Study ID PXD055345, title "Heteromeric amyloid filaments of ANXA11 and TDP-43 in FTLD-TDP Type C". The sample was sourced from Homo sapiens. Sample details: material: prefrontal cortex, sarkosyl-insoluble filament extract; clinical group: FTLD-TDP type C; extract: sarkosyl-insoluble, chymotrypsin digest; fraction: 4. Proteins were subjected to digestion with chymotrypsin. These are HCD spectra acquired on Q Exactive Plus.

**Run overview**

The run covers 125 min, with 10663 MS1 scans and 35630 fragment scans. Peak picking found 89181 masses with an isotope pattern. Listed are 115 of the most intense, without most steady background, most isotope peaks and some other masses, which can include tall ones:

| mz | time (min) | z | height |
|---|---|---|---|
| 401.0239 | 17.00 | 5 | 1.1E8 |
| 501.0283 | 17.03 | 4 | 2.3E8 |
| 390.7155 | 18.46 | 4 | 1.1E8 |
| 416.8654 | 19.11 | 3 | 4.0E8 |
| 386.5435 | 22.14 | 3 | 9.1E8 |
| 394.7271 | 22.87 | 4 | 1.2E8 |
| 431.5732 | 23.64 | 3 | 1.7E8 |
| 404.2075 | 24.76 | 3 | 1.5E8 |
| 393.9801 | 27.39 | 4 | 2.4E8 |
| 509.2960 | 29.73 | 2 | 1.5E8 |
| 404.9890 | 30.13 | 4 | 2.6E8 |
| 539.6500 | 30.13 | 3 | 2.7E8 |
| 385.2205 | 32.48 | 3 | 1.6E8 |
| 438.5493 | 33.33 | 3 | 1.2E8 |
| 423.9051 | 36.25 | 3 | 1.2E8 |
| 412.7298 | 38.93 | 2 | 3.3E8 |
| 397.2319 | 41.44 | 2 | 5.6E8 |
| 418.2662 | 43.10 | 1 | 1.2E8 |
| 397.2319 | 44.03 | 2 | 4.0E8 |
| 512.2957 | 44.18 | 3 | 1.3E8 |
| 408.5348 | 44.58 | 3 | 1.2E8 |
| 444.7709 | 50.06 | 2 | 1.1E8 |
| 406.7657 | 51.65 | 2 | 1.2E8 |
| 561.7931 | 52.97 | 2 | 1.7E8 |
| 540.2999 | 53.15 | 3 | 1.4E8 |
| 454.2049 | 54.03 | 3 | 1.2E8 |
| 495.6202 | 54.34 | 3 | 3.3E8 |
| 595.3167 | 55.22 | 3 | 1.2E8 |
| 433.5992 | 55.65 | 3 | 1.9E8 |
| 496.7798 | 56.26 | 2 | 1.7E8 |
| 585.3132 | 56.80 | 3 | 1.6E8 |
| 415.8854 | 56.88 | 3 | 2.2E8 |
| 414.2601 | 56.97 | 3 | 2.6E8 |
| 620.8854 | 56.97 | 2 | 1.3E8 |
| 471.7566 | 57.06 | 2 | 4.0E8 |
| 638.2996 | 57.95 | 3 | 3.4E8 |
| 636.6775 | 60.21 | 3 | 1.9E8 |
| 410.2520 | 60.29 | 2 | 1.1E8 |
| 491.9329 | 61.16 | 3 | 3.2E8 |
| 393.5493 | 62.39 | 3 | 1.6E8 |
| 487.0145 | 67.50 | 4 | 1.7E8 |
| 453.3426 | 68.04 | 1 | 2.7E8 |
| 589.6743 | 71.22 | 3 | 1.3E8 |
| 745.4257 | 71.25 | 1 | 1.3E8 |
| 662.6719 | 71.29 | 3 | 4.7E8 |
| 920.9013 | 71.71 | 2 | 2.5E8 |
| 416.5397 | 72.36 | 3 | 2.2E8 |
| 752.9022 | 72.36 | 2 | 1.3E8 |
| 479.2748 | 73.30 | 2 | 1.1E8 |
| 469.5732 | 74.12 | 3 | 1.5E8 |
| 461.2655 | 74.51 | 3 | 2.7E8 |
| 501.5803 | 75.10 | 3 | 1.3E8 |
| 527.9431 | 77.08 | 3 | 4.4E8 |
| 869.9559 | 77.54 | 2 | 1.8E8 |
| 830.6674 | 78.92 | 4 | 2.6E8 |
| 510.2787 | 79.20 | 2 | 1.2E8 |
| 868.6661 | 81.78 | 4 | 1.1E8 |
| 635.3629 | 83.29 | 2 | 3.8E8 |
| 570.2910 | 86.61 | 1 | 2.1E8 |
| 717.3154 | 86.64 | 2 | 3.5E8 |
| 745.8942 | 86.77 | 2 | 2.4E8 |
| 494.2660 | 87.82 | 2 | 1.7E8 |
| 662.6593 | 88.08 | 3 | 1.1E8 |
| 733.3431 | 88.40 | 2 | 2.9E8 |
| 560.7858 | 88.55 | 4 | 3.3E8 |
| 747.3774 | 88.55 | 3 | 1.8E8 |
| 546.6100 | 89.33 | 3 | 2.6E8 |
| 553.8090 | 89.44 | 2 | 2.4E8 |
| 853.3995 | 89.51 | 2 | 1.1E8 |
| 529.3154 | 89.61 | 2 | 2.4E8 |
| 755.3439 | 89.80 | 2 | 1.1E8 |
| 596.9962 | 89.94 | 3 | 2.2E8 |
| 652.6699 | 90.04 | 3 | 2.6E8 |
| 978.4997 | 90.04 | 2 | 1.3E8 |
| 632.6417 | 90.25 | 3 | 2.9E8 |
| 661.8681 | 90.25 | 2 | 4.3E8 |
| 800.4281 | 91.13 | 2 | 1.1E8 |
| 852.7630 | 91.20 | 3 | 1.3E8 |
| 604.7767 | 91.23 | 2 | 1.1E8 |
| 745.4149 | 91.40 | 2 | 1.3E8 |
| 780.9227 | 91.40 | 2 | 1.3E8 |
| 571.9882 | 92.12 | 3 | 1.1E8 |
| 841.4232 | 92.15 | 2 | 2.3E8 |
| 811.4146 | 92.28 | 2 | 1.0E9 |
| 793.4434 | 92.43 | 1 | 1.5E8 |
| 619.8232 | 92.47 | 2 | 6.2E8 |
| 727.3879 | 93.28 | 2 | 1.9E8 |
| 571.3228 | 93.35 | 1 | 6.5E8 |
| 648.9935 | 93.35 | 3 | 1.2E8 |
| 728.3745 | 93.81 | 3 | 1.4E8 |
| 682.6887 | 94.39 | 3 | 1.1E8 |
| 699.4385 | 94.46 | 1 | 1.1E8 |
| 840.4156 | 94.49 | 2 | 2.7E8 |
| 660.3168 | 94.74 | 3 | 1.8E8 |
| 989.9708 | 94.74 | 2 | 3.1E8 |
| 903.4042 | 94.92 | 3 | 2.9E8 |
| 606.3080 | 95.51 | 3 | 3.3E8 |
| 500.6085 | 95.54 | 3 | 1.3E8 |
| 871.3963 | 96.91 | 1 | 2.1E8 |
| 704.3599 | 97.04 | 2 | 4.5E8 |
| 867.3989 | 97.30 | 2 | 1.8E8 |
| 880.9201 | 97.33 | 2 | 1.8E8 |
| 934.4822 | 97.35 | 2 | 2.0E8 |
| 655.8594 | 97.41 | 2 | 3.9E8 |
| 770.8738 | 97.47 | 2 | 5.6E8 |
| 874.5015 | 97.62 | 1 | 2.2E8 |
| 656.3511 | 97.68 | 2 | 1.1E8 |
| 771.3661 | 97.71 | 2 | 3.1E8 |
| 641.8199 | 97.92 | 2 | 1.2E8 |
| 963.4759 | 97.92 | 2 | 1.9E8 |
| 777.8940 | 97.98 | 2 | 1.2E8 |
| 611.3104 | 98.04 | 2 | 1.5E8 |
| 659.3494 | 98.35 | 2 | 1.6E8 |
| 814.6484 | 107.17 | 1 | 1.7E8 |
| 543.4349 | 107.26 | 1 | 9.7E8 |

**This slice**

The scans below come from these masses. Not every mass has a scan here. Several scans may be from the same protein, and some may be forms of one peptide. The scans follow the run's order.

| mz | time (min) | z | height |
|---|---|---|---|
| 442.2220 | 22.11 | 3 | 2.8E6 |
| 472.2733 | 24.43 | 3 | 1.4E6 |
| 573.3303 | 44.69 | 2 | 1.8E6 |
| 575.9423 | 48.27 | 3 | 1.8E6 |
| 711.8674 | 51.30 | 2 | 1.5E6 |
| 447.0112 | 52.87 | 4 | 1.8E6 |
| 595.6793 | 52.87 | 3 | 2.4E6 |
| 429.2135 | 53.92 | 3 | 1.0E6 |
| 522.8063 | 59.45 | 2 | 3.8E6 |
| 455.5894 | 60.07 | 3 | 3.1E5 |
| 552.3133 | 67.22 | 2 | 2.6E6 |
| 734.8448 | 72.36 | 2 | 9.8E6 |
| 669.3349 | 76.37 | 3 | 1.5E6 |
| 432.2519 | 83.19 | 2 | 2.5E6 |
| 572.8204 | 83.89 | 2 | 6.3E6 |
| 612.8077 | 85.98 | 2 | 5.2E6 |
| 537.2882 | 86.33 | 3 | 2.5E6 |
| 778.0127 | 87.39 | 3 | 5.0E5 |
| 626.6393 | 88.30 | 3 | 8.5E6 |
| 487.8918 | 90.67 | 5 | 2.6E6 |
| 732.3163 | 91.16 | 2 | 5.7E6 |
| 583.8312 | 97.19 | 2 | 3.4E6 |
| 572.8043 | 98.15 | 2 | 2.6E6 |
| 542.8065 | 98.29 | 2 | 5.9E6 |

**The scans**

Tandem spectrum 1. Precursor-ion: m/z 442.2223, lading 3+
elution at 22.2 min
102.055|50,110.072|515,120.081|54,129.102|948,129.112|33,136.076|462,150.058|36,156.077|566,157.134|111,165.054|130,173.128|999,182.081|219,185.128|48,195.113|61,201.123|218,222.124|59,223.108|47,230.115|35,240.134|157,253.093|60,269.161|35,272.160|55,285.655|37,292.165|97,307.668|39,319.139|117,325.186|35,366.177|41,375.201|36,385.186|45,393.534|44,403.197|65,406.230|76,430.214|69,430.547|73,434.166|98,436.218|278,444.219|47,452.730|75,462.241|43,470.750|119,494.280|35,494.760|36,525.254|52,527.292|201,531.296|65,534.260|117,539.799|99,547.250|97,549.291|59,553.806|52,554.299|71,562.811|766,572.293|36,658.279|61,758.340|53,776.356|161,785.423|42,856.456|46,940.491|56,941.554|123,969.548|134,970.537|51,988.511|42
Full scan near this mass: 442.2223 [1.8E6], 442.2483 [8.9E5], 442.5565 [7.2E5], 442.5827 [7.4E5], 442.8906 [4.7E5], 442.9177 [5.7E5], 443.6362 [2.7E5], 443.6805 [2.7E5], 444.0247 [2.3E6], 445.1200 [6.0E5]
Interpretation: EKYKTQIDHY
Probability correct: 99%
Alternatives: -
Assignments: a1 (102.055), imm. H (110.072), imm. Y (136.076), y1 (182.081), b2-H2O (240.134), y2 (319.139), internal IDH (366.177), b3-H2O (403.197), y3 (434.166), p-H2O+++ (436.218), y7-NH3++ (444.219), y7++ (452.730), b8-H2O++ (494.760), y8-H2O++ (525.254), b4-H2O (531.296), y8++ (534.260), y4 (547.250), b9++ (572.293), y5-NH3 (658.279), y6-H2O (758.340), y6 (776.356), b8-H2O (988.511)

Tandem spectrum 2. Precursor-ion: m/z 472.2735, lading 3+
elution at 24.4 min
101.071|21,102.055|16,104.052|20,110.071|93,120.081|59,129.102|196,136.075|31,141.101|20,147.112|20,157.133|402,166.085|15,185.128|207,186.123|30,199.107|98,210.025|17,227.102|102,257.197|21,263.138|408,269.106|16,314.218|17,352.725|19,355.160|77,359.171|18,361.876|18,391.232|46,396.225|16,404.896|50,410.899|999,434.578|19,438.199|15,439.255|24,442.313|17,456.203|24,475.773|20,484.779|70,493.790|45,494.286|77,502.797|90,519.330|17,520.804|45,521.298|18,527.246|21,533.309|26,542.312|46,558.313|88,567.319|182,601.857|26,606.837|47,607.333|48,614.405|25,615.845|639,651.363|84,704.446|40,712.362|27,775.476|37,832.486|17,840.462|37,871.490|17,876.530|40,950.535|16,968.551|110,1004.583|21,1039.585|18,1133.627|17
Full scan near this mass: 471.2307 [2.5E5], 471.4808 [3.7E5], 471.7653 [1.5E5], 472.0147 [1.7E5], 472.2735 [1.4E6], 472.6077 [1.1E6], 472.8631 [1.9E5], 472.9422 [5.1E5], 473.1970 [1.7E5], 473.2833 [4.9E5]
Interpretation: LAPEQTAGKKKPF
Probability correct: 99%
Alternatives: -
Assignments: imm. Q (101.071), imm. E (102.055), imm. F (120.081), a2 (157.133), y1 (166.085), b2 (185.128), internal GK (186.123), internal PE-CO (199.107), internal PE (227.102), internal KK (257.197), y2 (263.138), internal GKK (314.218), y6++ (352.725), internal PEQ (355.160), y3 (391.232), y11+++ (410.899), y12+++ (434.578), internal GKKK (442.313), y9-H2O++ (493.790), y9-NH3++ (494.286), y9++ (502.797), y4 (519.330), internal PEQTA (527.246), y10-H2O++ (558.313), y10++ (567.319), y11-H2O++ (606.837), y11-NH3++ (607.333), y11++ (615.845), y12++ (651.363), y6 (704.446), y7 (775.476), y8 (876.530), y9 (1004.583), y10 (1133.627)

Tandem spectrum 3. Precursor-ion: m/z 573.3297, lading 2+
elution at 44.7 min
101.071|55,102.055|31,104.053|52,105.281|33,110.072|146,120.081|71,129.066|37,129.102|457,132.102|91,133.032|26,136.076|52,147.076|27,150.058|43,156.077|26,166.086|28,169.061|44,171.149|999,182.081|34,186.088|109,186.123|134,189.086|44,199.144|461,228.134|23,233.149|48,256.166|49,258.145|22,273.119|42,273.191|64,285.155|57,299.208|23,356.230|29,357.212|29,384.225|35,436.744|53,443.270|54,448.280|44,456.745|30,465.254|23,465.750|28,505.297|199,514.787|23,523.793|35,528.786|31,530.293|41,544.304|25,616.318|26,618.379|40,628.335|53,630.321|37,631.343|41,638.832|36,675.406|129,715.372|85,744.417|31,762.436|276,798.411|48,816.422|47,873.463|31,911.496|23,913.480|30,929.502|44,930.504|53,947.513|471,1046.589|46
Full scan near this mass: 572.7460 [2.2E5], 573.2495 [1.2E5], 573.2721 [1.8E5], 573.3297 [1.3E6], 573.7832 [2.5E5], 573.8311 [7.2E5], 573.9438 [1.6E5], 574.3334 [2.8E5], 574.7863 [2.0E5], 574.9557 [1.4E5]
Interpretation: VVGQSGLGKSTL
Probability correct: 99%
Alternatives: -
Assignments: imm. Q (101.071), y1 (132.102), a2 (171.149), internal GQ (186.088), internal GK (186.123), internal ST (189.086), b2 (199.144), internal GLG (228.134), y2 (233.149), b3 (256.166), internal SGL (258.145), internal GQS (273.119), internal VGQ (285.155), internal LGK (299.208), a4 (356.230), b4 (384.225), y9-H2O++ (436.744), y4 (448.280), y10-H2O++ (465.254), y10-NH3++ (465.750), y5 (505.297), y11-H2O++ (514.787), y11++ (523.793), y6 (618.379), y7 (675.406), y8-H2O (744.417), y8 (762.436), y9-NH3 (873.463), y10-H2O (929.502), y10-NH3 (930.504), y10 (947.513), y11 (1046.589)

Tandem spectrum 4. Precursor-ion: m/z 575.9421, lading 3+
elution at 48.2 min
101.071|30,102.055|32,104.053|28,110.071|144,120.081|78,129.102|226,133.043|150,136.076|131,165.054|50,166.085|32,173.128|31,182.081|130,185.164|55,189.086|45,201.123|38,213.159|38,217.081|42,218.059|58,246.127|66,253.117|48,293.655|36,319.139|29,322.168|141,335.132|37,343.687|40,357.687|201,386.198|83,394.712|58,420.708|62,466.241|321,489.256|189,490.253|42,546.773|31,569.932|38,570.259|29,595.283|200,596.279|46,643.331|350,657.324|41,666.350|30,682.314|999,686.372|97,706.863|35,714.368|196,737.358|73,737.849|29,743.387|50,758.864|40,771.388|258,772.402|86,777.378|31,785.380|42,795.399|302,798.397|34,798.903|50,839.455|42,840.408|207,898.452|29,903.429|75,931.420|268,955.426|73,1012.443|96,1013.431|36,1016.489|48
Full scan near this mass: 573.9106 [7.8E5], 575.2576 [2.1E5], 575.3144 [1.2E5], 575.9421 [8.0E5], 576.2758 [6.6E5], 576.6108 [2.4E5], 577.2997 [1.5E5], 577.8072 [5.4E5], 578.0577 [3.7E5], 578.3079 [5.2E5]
Interpretation: RAFGGPGAGC[Carbamidomethyl]ISEGRAY
Probability correct: 99%
Alternatives: -
Assignments: imm. E (102.055), imm. F (120.081), imm. C(cam) (133.043), imm. Y (136.076), internal IS-CO (173.128), y1 (182.081), internal SE-CO (189.086), internal IS (201.123), internal SE (217.081), internal GC[Carbamidomethyl] (218.059), y2 (253.117), b6++ (293.655), b7++ (322.168), b8++ (357.687), b9++ (386.198), y4 (466.241), b5 (489.256), p-H2O+++ (569.932), y5 (595.283), b7 (643.331), y6 (682.314), a8 (686.372), b8 (714.368), b15++ (737.358), b9 (771.388), y7 (795.399), a10 (903.429), b10 (931.420), y8 (955.426), y9 (1012.443)

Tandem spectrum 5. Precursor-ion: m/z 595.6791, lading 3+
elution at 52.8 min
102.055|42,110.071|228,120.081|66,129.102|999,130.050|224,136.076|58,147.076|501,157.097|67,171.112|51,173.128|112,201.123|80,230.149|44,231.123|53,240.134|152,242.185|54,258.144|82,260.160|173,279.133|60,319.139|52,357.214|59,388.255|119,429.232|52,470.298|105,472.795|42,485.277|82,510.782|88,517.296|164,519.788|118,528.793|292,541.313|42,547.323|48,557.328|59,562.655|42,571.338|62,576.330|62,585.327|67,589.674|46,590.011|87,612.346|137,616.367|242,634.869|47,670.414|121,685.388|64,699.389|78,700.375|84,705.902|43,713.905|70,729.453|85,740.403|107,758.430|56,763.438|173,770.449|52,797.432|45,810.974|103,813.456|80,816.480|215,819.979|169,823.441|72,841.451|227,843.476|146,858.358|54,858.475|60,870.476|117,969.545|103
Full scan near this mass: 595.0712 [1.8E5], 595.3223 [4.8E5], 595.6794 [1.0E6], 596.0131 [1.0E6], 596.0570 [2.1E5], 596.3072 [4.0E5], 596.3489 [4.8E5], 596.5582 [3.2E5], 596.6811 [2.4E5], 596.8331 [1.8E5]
Interpretation: VGIARDQTKSIVEKIQ
Probability correct: 99%
Alternatives: -
Assignments: imm. E (102.055), a2 (129.102), y1-NH3 (130.050), y1 (147.076), b2 (157.097), internal GI (171.112), internal SI-CO (173.128), internal SI (201.123), internal TK (230.149), internal EK-H2O (240.134), a3 (242.185), internal EK (258.144), y2 (260.160), internal VEK (357.214), y3 (388.255), internal SIVE (429.232), internal IVEK (470.298), y8++ (472.795), b9++ (485.277), y4 (517.296), b10-H2O++ (519.788), b10++ (528.793), y15+++ (562.655), b11-H2O++ (576.330), p-H2O+++ (589.674), p-H2O+++ 13C (590.011), b6 (612.346), y5 (616.367), b12++ (634.869), b13++ (699.389), y12-H2O++ (713.905), y6 (729.453), b7 (740.403), y13++ (758.430), b14++ (763.438), b15-H2O++ (810.974), a8 (813.456), y7 (816.480), b15++ (819.979), b8-H2O (823.441), b8 (841.451), y15++ (843.476), b9 (969.545)

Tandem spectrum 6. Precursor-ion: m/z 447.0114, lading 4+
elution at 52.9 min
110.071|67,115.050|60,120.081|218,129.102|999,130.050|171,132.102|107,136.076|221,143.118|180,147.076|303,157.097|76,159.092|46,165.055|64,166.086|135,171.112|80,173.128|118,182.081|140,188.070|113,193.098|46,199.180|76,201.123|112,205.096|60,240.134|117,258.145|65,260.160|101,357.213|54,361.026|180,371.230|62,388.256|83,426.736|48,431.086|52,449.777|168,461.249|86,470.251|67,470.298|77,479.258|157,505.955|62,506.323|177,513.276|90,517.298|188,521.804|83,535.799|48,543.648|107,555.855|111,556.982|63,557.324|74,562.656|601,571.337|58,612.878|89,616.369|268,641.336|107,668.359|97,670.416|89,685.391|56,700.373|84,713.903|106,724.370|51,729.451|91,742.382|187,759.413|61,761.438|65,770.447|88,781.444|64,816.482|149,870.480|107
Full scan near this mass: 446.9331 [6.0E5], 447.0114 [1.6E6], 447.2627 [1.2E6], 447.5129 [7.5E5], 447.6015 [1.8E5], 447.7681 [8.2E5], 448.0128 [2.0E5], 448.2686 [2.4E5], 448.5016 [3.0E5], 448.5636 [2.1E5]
Same neutral mass as scan 5, in a different charge state and at about the same time. The peaks in common include scan 5's y1, y2, y3, y4, y5, y6, y7 and y15+++.
Interpretation: VGIARDQTKSIVEKIQ
Probability correct: 99%
Alternatives: -
Assignments: a2 (129.102), y1-NH3 (130.050), internal GI-CO (143.118), y1 (147.076), b2 (157.097), internal GI (171.112), internal SI-CO (173.128), internal SI (201.123), internal EK-H2O (240.134), internal EK (258.145), y2 (260.160), internal VEK (357.213), y3-NH3 (371.230), y3 (388.256), internal IVEK (470.298), y13+++ (505.955), y4 (517.298), y14+++ (543.648), y15+++ (562.656), y5 (616.369), y12-H2O++ (713.903), y6 (729.451), y7 (816.482)

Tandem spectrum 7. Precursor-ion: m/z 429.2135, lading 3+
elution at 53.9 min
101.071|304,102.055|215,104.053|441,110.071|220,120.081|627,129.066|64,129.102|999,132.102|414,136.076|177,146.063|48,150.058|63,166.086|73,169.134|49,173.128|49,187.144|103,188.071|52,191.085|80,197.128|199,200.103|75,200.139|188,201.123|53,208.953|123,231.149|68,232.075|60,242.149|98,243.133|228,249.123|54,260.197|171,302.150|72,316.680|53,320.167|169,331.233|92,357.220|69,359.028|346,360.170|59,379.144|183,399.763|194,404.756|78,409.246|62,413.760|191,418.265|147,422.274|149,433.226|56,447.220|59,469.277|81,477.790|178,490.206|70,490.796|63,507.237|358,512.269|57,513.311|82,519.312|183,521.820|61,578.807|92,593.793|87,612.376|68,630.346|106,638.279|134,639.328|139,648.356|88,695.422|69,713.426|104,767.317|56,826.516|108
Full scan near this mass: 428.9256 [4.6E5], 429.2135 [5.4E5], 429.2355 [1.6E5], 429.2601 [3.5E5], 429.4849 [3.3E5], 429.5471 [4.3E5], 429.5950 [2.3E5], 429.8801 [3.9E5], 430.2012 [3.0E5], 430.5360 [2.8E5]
Interpretation: KC[Carbamidomethyl]AFMETSAKL
Probability correct: 99%
Alternatives: -
Assignments: imm. E (102.055), imm. M (104.053), imm. F (120.081), y1 (132.102), y4-NH3++ (201.123), y2 (260.197), y3 (331.233), b3 (360.170), internal C[Carbamidomethyl]AF (379.144), y4 (418.265), b4-NH3 (490.206), b4 (507.237), y5 (519.312), y6-H2O (630.346), b5 (638.279), y6 (648.356), b6 (767.317)

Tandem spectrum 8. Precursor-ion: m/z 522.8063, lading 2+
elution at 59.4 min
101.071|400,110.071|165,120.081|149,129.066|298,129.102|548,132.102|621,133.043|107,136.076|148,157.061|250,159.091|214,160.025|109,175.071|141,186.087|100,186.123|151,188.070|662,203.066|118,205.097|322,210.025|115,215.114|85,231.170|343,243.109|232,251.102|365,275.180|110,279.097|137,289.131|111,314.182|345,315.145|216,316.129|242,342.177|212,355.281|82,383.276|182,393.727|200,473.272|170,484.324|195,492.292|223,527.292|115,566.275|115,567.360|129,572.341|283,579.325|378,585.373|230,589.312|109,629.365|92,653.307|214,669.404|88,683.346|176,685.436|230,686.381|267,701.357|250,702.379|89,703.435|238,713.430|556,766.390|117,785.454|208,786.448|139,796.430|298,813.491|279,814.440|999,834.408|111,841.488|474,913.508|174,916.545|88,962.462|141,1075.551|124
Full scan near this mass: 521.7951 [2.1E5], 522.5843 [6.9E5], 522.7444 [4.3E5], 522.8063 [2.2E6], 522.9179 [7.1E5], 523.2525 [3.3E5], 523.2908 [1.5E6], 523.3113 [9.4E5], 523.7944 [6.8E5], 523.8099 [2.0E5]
Interpretation: GAGGVGKSSLVL
Probability correct: 99%
Alternatives: -
Assignments: a2 (101.071), b2 (129.066), y1 (132.102), b3 (186.087), a4 (215.114), y2 (231.170), b4 (243.109), a5 (314.182), b5 (342.177), b7 (527.292), b9-H2O (683.346), b9 (701.357), y7 (703.435), a10 (786.448), b10-H2O (796.430), b10 (814.440), b11 (913.508), y10 (916.545)

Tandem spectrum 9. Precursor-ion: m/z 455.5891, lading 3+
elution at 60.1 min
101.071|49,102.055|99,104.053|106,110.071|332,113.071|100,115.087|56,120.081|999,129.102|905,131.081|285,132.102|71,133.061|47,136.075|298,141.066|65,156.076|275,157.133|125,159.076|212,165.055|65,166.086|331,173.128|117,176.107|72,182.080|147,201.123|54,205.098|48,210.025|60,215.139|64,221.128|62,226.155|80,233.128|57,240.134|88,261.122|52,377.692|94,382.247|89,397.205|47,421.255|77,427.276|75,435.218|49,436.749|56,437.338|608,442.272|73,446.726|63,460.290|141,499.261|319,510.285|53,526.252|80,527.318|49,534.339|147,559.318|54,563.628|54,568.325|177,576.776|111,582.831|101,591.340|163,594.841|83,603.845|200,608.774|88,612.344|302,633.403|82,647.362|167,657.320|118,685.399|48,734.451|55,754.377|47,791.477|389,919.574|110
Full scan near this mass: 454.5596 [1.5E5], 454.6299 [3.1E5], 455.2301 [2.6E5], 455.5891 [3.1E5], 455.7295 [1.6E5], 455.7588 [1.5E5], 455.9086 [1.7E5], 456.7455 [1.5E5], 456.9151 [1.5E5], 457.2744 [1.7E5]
Interpretation: ASASEKGTVIRVF
Probability correct: 99%
Alternatives: -
Assignments: imm. E (102.055), imm. F (120.081), a2 (131.081), b2-H2O (141.066), b2 (159.076), y1 (166.086), y3 (421.255), y8++ (460.290), y4 (534.339), y10-H2O++ (559.318), y10++ (568.325), b12-H2O++ (591.340), y11-H2O++ (594.841), y11++ (603.845), y5 (633.403), y12++ (647.362), y6 (734.451), y7 (791.477), y8 (919.574)

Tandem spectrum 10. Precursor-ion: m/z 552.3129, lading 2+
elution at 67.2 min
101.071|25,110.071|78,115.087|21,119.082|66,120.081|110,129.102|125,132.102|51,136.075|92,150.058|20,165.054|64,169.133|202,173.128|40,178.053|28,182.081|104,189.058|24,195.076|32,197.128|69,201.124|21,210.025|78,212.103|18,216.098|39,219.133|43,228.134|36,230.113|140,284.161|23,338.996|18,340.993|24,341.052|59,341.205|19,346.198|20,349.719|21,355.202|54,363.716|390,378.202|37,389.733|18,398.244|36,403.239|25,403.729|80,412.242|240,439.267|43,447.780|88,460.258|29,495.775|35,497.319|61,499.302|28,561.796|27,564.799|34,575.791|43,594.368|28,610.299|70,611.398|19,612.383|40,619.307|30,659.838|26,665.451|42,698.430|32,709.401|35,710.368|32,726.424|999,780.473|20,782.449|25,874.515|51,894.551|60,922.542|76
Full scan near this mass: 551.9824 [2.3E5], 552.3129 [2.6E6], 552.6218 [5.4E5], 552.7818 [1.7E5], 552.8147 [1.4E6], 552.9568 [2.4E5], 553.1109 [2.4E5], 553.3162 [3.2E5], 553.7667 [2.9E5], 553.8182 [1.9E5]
Interpretation: TQIRLNPVY
Probability correct: 99%
Alternatives: -
Assignments: imm. Q (101.071), imm. Y (136.075), internal PV-CO (169.133), y1 (182.081), internal PV (197.128), b2-H2O (212.103), internal LN (228.134), b2 (230.113), b6-NH3++ (355.202), b6++ (363.716), y3 (378.202), b7-H2O++ (403.239), b7-NH3++ (403.729), b7++ (412.242), internal IRLN (497.319), b4 (499.302), b5-H2O (594.368), b5 (612.383), a6 (698.430), b6-NH3 (709.401), b6 (726.424), y7 (874.515), a8 (894.551), b8 (922.542)

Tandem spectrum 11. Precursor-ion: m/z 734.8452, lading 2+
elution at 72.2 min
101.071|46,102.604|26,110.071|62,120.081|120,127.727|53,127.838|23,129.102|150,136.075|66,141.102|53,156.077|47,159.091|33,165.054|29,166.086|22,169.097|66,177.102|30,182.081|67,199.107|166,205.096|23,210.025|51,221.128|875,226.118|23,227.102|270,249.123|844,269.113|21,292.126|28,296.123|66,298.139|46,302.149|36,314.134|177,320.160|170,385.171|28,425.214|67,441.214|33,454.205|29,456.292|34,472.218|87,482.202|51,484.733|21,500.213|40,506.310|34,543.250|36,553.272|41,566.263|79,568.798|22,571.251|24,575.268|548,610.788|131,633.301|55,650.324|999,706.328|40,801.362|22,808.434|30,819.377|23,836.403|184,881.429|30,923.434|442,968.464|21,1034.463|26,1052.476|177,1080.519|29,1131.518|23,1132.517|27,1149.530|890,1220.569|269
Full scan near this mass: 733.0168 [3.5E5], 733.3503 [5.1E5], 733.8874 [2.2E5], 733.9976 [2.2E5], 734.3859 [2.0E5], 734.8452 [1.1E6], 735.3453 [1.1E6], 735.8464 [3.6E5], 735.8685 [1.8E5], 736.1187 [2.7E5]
Interpretation: TFAPESWPQRSY
Probability correct: 99%
Alternatives: -
Assignments: imm. Q (101.071), imm. F (120.081), imm. Y (136.075), internal AP-CO (141.102), imm. W (159.091), internal AP (169.097), y1 (182.081), internal PE-CO (199.107), a2 (221.128), internal PQ (226.118), internal PE (227.102), b2 (249.123), y2 (269.113), internal PES-H2O (296.123), internal APE (298.139), b3-H2O (302.149), internal PES (314.134), b3 (320.160), internal APES (385.171), y3 (425.214), internal PESW (500.213), y4 (553.272), y9-H2O++ (566.263), y9++ (575.268), y10++ (610.788), y5-NH3 (633.301), y5 (650.324), b7-H2O (801.362), y6 (836.403), y7 (923.434), y8-H2O (1034.463), y8 (1052.476), y9-H2O (1131.518), y9-H2O 13C (1132.517), y9 (1149.530), y10 (1220.569)

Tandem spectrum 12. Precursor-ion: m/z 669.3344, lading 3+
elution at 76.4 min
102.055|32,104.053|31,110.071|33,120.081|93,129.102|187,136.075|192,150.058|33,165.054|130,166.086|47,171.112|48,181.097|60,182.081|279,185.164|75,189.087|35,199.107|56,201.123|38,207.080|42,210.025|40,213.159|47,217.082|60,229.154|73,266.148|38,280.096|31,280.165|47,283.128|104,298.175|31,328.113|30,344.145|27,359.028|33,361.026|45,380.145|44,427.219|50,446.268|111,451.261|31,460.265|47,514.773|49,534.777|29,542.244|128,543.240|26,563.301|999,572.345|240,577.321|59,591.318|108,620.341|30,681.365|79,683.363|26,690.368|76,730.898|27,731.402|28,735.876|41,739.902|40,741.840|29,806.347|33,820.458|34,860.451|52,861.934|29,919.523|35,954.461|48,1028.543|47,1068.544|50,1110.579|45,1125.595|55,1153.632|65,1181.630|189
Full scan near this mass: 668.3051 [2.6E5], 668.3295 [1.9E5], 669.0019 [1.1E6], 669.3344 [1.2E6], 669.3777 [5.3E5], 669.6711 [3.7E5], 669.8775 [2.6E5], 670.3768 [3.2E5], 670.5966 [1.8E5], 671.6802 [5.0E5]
Interpretation: VKGTFRESYIPTVEDTY as its M+1 isotope
Probability correct: 90%
Alternatives: -
Assignments: imm. E (102.055), imm. F (120.081), imm. Y (136.075), y1 (182.081), internal PTV-H2O (280.165), y2 (283.128), internal PTV (298.175), internal VED (344.145), y3-H2O (380.145), internal PTVE (427.219), b9++ (534.777), internal PTVED (542.244), b10++ (591.318), b12-H2O++ (681.365), b12++ (690.368), b13-H2O++ (730.898), b13-H2O++ 13C (731.402), b13++ (739.902), y7-H2O (806.347), b15++ (861.934), b9 (1068.544), a10 (1153.632), b10 (1181.630)

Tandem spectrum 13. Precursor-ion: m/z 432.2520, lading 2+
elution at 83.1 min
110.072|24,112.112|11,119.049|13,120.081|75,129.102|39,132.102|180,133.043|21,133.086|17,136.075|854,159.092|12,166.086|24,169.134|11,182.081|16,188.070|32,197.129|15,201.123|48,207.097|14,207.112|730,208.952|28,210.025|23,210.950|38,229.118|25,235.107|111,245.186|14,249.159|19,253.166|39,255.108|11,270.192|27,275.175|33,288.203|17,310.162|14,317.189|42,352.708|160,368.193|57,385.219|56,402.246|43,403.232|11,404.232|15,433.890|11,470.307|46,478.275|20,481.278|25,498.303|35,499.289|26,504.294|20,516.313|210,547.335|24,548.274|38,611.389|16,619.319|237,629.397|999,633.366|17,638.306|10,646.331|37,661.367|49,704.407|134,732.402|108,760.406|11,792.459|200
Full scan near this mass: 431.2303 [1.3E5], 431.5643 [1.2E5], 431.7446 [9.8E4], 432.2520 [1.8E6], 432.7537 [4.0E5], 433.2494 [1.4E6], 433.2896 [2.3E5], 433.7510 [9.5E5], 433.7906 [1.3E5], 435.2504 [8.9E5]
Interpretation: AYLRDLL
Probability correct: 90%
Alternatives: AYIDRLL, probability 5%
Assignments (first sequence): y1 (132.102), imm. Y (136.075), internal DL-CO (201.123), a2 (207.112), internal DL (229.118), b2 (235.107), y2 (245.186), internal LR (270.192), b5++ (310.162), internal LRD (385.219), y4-H2O (498.303), y4-NH3 (499.289), b4 (504.294), y4 (516.313), y5-H2O (611.389), b5 (619.319), y5 (629.397), a6 (704.407), b6 (732.402), y6 (792.459)

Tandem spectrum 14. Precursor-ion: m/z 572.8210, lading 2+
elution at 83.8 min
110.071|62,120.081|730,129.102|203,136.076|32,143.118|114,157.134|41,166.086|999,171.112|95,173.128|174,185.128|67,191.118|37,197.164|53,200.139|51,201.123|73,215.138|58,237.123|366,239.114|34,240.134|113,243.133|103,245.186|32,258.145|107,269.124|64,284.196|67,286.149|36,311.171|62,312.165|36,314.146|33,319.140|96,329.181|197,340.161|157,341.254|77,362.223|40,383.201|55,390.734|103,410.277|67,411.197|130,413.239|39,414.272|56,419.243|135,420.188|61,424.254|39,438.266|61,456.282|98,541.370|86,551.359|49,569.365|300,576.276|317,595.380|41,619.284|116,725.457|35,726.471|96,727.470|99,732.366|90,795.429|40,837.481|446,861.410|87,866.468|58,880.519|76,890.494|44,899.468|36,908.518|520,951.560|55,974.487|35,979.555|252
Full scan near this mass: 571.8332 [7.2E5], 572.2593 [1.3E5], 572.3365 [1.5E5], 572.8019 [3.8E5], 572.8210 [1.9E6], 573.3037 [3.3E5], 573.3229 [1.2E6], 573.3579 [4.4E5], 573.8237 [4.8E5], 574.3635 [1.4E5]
Interpretation: KVIDLPGGGAAF
Probability correct: 99%
Alternatives: -
Assignments: imm. F (120.081), y1 (166.086), y2 (237.123), internal PGGG (269.124), internal PGGGA (340.161), b3 (341.254), b7++ (362.223), b8++ (390.734), internal PGGGAA (411.197), b9++ (419.243), b4-H2O (438.266), b4 (456.282), a5 (541.370), b5-H2O (551.359), b5 (569.365), y7 (576.276), b9 (837.481), a10 (880.519), y10-H2O (899.468), b10 (908.518), a11 (951.560), b11 (979.555)

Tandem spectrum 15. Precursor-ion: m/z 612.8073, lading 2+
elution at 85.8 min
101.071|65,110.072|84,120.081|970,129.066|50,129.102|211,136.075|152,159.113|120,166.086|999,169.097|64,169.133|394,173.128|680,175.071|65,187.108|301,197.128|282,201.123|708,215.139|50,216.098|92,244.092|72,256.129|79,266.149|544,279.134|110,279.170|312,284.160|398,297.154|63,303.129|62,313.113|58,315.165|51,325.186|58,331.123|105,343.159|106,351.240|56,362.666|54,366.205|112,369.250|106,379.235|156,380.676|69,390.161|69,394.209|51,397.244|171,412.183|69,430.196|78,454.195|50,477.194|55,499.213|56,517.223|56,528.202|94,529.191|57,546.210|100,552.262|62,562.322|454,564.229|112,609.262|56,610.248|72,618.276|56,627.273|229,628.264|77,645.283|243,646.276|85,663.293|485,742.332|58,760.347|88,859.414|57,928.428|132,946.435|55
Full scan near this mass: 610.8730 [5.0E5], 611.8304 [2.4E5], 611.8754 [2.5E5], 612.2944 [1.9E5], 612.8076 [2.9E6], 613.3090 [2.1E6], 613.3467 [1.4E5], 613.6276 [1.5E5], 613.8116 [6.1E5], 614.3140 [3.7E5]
Interpretation: VSSSSSQPVSLF
Probability correct: 99%
Alternatives: -
Assignments: imm. Q (101.071), imm. F (120.081), a2 (159.113), y1 (166.086), b2-H2O (169.097), internal PV-CO (169.133), internal SL-CO (173.128), internal SS (175.071), b2 (187.108), internal PV (197.128), internal SL (201.123), internal SQ (216.098), b3-H2O (256.129), internal PVS-H2O (266.149), y2 (279.170), internal PVS (284.160), internal SSQ (303.129), internal QPV (325.186), b4-H2O (343.159), y3 (366.205), internal SSSQ (390.161), internal PVSL (397.244), b5-H2O (430.196), b6-H2O (517.223), y5 (562.322), b7-H2O (645.283), b7 (663.293), b8-H2O (742.332), b8 (760.347), b9 (859.414), b10-H2O (928.428)

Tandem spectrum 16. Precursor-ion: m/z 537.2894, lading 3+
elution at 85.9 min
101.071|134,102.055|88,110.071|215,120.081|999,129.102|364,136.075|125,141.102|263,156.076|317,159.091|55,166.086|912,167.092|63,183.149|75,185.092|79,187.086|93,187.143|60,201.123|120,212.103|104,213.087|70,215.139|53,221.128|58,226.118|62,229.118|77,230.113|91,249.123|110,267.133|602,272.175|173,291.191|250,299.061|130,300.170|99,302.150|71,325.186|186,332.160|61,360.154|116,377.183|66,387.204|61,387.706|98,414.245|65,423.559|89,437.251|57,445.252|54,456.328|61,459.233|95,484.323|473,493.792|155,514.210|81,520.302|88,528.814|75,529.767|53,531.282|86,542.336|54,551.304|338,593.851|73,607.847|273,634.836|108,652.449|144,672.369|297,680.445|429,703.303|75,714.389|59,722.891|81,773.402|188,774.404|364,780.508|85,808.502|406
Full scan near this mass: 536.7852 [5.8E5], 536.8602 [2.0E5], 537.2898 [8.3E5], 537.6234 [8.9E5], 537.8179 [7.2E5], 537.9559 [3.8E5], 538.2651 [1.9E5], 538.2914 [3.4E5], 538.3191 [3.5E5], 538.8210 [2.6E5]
Interpretation: RKEKPSFIDLETF
Probability correct: 99%
Alternatives: -
Assignments: imm. E (102.055), imm. F (120.081), y1 (166.086), y2-H2O (249.123), y2 (267.133), internal PSF (332.160), b3 (414.245), b7++ (437.251), b8++ (493.792), p-H2O+++ (531.282), b4 (542.336), b9++ (551.304), b10++ (607.847), b11++ (672.369), b12++ (722.891)

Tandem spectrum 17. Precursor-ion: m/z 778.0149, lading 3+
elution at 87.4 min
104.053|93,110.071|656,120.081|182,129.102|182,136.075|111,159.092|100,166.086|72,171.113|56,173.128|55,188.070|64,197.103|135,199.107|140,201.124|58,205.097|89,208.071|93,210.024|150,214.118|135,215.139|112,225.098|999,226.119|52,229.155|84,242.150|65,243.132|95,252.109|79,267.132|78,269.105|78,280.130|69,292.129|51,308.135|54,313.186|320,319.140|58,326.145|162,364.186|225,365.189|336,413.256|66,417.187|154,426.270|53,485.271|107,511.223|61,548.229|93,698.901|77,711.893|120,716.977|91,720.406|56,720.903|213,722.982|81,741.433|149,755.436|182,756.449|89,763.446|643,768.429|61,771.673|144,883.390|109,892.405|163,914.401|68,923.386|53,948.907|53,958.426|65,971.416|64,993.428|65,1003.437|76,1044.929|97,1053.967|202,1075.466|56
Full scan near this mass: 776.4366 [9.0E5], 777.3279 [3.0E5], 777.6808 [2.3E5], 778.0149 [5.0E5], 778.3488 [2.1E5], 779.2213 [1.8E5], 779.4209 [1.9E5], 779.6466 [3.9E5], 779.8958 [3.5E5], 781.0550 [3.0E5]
Interpretation: SHTNAALEEVSRC[Carbamidomethyl]VNDMHNF as its M+1 isotope
Probability correct: 90%
Alternatives: -
Assignments: imm. M (104.053), imm. H (110.071), imm. F (120.081), y1 (166.086), a2 (197.103), b2 (225.098), y2 (280.130), b3-H2O (308.135), b3 (326.145), y3 (417.187), b5 (511.223), y4 (548.229), p-H2O+++ (771.673), b16-H2O++ (883.390), b16++ (892.405), b17-H2O++ (948.907), y17++ (1003.437), y18++ (1053.967)

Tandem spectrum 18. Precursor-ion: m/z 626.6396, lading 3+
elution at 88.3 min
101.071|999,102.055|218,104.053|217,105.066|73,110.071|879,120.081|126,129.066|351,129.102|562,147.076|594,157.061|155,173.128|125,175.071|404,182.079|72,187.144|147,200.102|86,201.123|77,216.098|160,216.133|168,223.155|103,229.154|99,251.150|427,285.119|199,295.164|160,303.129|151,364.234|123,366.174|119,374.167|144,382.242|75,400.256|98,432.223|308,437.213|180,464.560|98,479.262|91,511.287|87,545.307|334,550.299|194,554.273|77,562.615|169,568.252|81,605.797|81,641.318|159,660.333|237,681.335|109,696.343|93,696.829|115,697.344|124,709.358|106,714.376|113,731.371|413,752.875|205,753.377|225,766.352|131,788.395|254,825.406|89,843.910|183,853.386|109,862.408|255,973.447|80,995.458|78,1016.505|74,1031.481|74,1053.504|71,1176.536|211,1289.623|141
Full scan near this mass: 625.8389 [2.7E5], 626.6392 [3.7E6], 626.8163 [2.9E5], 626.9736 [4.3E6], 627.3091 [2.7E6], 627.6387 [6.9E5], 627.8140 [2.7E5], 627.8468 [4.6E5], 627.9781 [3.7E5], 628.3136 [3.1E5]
Interpretation: SSQASKLGEQMADLHLY
Probability correct: 99%
Alternatives: -
Assignments: imm. Q (101.071), imm. E (102.055), imm. M (104.053), imm. H (110.071), a2 (147.076), b2-H2O (157.061), b2 (175.071), y1 (182.079), internal QA (200.102), internal SQ (216.098), internal SK (216.133), internal LH-CO (223.155), internal LH (251.150), b3-H2O (285.119), y2 (295.164), b3 (303.129), internal LHL (364.234), internal DLH (366.174), b4 (374.167), internal ASKL (400.256), y3 (432.223), internal ADLH (437.213), internal DLHL (479.262), y4 (545.307), y5 (660.333), y12++ (709.358), y6 (731.371), y13++ (752.875), y13++ 13C (753.377), y14++ (788.395), y15-NH3++ (843.910), y7 (862.408), y8-NH3 (973.447), b10 (1016.505), y10 (1176.536), y11 (1289.623)

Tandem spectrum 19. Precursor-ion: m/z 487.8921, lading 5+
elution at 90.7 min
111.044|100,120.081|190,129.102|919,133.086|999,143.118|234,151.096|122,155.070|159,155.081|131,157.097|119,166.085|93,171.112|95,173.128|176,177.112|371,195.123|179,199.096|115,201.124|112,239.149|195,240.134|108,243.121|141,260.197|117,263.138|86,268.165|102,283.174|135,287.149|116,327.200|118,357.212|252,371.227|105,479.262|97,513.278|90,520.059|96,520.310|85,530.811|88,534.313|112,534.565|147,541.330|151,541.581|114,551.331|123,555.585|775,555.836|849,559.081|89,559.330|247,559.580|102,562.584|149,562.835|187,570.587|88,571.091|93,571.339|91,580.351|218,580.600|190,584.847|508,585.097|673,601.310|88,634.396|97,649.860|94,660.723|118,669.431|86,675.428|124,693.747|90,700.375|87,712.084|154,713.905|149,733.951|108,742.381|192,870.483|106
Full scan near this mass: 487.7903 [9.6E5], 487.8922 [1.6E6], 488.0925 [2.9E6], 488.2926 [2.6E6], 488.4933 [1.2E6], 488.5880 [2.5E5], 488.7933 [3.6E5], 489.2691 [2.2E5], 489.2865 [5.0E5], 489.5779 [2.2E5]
Interpretation: VGIARDQTKSIVEKIQAKLPGIA
Probability correct: 35%
Alternatives: something else, probability 65%
Assignments: a2 (129.102), b2 (157.097), y4 (357.212), y7 (669.431), b19+++ (693.747), y14++ (733.951)

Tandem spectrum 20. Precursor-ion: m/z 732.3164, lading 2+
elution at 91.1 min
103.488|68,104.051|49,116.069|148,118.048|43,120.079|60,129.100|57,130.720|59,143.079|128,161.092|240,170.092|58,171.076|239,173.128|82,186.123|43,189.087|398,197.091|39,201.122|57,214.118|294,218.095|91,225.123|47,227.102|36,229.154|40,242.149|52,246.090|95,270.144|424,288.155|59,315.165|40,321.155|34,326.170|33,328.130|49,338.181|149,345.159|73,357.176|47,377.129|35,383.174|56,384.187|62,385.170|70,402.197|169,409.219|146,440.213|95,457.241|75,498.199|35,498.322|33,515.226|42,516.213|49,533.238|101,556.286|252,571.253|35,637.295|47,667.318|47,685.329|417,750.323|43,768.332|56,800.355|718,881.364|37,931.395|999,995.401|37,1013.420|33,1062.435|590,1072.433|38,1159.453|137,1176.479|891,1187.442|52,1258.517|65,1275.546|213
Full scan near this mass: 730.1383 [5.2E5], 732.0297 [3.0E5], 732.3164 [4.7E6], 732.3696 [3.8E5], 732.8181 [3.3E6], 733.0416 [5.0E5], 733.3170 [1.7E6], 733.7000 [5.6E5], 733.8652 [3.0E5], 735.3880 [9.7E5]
Interpretation: STVNMMDEFARY
Probability correct: 99%
Alternatives: -
Assignments: imm. M (104.051), imm. F (120.079), a2 (161.092), b2-H2O (171.076), internal TV-CO (173.128), internal VN-CO (186.123), b2 (189.087), internal TV (201.122), internal VN (214.118), internal NM-CO (218.095), internal NM (246.090), b3-H2O (270.144), b3 (288.155), internal TVN (315.165), y2-NH3 (321.155), y2 (338.181), internal VNM (345.159), internal NMM (377.129), b4-H2O (384.187), b4-NH3 (385.170), b4 (402.197), y3 (409.219), b5-H2O (515.226), b5-NH3 (516.213), b5 (533.238), y4 (556.286), y5-H2O (667.318), y5 (685.329), y6 (800.355), y7 (931.395), y8 (1062.435), y9-NH3 (1159.453), y9 (1176.479), y10-NH3 (1258.517), y10 (1275.546)

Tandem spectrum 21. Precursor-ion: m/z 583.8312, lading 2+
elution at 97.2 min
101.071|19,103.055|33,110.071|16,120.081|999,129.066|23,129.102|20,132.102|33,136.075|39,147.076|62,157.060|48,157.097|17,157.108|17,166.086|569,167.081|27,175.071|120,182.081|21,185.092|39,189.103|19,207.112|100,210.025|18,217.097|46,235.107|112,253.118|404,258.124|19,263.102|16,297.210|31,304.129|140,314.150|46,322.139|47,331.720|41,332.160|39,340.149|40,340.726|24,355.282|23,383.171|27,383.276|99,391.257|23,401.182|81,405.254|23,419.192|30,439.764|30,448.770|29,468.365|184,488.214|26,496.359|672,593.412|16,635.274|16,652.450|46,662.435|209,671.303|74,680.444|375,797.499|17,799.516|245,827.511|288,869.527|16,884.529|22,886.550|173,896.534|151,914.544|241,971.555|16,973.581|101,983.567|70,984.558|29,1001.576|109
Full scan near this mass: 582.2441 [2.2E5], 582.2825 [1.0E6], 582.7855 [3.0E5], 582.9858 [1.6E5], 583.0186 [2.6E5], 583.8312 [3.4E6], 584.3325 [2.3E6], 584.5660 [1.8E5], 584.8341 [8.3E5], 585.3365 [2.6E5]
Interpretation: RILLPSFSSF
Probability correct: 99%
Alternatives: -
Assignments: imm. F (120.081), internal SS-CO (147.076), internal SS-H2O (157.060), internal PS-CO (157.097), y1 (166.086), internal PS-H2O (167.081), internal SS (175.071), internal PS (185.092), y2-H2O (235.107), y2 (253.118), b5++ (297.210), internal PSF-H2O (314.150), y3-H2O (322.139), b6-H2O++ (331.720), internal PSF (332.160), y3 (340.149), b6++ (340.726), a3 (355.282), b3 (383.276), b7-H2O++ (405.254), internal PSFS (419.192), b8-H2O++ (448.770), a4 (468.365), b4 (496.359), b5 (593.412), a6 (652.450), b6-H2O (662.435), y6 (671.303), b6 (680.444), a7 (799.516), b7 (827.511), a8 (886.550), b8-H2O (896.534), b8 (914.544), a9 (973.581), b9-H2O (983.567), b9-NH3 (984.558), b9 (1001.576)

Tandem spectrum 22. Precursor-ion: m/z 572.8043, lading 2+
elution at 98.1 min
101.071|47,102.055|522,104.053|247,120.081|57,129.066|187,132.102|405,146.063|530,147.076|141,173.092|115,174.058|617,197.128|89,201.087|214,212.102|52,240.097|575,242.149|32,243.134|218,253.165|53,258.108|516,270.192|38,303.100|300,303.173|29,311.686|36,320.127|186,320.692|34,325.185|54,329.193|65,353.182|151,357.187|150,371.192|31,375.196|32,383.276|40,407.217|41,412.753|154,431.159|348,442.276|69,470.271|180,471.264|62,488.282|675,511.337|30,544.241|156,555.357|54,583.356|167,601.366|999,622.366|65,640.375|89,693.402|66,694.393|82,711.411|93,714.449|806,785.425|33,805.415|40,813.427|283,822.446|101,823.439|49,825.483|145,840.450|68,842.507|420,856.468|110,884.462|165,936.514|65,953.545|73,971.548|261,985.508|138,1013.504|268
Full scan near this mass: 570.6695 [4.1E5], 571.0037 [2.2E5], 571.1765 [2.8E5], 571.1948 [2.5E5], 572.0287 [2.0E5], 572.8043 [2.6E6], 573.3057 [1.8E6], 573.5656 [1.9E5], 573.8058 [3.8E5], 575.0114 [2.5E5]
Interpretation: [Acetyl]-MEQLLRAEL
Probability correct: 99%
Alternatives: -
Assignments: imm. Q (101.071), imm. E (102.055), imm. M (104.053), y1 (132.102), a1 (146.063), internal AE-CO (173.092), b1 (174.058), internal AE (201.087), internal EQ-H2O (240.097), internal QL (242.149), y2-H2O (243.134), internal EQ (258.108), internal LR (270.192), b2 (303.100), internal EQL-H2O (353.182), internal RAE (357.187), internal EQL (371.192), internal LLR (383.276), b6++ (407.217), y7-H2O++ (412.753), b3 (431.159), y4-H2O (470.271), y4 (488.282), internal QLLR (511.337), b4 (544.241), y5-H2O (583.356), y5 (601.366), y6 (714.449), b6 (813.427), y7-NH3 (825.483), y7 (842.507), a7 (856.468), b7 (884.462), y8-H2O (953.545), y8 (971.548), a8 (985.508), b8 (1013.504)

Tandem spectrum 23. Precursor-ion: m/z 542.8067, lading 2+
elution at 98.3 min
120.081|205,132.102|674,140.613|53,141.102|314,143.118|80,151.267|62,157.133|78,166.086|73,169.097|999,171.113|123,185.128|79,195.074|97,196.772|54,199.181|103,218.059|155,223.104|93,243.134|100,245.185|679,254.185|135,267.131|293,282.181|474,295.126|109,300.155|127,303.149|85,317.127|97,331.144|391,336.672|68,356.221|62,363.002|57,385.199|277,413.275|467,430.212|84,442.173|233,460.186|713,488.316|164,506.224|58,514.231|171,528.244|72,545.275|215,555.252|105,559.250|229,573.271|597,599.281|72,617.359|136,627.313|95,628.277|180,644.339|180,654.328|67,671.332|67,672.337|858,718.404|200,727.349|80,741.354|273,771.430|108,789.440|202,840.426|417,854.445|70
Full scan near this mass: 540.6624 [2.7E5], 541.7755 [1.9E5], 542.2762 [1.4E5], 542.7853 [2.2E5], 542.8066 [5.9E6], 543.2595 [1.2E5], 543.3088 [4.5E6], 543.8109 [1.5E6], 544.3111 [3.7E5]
Interpretation: C[Carbamidomethyl]GLEIVPALL
Probability correct: 99%
Alternatives: -
Assignments: y1 (132.102), internal PA-CO (141.102), internal GL-CO (143.118), internal AL-CO (157.133), internal PA (169.097), internal GL (171.113), internal AL (185.128), b2 (218.059), internal LE (243.134), y2 (245.185), internal PAL (282.181), internal GLE (300.155), a3 (303.149), b3 (331.144), y4 (413.275), b4-H2O (442.173), b4 (460.186), a5 (545.275), b5 (573.271), a6 (644.339), b6-H2O (654.328), b6 (672.337), b8 (840.426)

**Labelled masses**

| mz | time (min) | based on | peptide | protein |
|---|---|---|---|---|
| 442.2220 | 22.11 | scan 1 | EKYKTQIDHY | RTN3 |
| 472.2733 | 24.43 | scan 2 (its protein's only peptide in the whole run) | LAPEQTAGKKKPF | RNPEP (rests on one peptide) |
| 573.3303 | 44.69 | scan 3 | VVGQSGLGKSTL | SEPTIN9 (or a close relative) |
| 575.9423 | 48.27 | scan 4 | RAFGGPGAGC[Carbamidomethyl]ISEGRAY | FN3K |
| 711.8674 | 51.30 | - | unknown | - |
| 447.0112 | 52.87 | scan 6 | VGIARDQTKSIVEKIQ | RTN3 |
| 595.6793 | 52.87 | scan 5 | VGIARDQTKSIVEKIQ | RTN3 |
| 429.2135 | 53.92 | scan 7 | KC[Carbamidomethyl]AFMETSAKL | DIRAS2 |
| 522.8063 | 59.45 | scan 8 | GAGGVGKSSLVL | DIRAS2 (or a close relative) |
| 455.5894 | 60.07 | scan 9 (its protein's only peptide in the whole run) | ASASEKGTVIRVF | WIPI1 (rests on one peptide) |
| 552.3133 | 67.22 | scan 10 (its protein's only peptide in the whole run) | TQIRLNPVY | PPWD1 (rests on one peptide) |
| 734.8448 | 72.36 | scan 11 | TFAPESWPQRSY | RTN3 |
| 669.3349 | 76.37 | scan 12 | VKGTFRESYIPTVEDTY as its M+1 isotope | DIRAS2 |
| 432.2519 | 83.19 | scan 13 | AYLRDLL | SEPTIN9 |
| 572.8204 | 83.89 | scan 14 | KVIDLPGGGAAF | FN3K |
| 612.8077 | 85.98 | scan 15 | VSSSSSQPVSLF | RTN3 |
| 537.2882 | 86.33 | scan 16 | RKEKPSFIDLETF | SLC39A3 |
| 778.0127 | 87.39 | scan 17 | SHTNAALEEVSRC[Carbamidomethyl]VNDMHNF as its M+1 isotope | RTN3 |
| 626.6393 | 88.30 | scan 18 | SSQASKLGEQMADLHLY | FN3K |
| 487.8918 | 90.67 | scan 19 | VGIARDQTKSIVEKIQAKLPGIA (only a guess) | RTN3, if the peptide is right |
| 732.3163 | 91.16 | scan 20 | STVNMMDEFARY | GET1 |
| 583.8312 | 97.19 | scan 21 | RILLPSFSSF | GET1 |
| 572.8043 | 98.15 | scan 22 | [Acetyl]-MEQLLRAEL | FN3K |
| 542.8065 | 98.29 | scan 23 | C[Carbamidomethyl]GLEIVPALL | FN3K |

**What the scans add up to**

- Scans 1, 5, 6, 11, 15 and 17: 5 peptides of Reticulon-3 (RTN3, O95197). These scans cover residues 51-62, 316-335, 779-790 and 995-1020 of its 1032 residues. Scan 19 may belong here too.
- Scans 3 and 13: 2 peptides of Septin-9 (SEPTIN9, Q9UHD8). These scans cover residues 303-314 and 534-540 of its 586 residues. 1 of the peptides could also come from a close relative.
- Scans 4, 14, 18, 22 and 23: 5 peptides of Fructosamine-3-kinase (FN3K, Q9H479). These scans cover residues 1-9, 15-31, 75-86, 97-113 and 205-214 of its 309 residues.
- Scans 7, 8 and 12: 3 peptides of GTP-binding protein Di-Ras2 (DIRAS2, Q96HU8). These scans cover residues 14-25, 28-44 and 144-154 of its 199 residues. 1 of the peptides could also come from a close relative.
- Scans 20 and 21: 2 peptides of Guided entry of tail-anchored proteins factor 1 (GET1, O00258). These scans cover residues 25-34 and 61-72 of its 174 residues.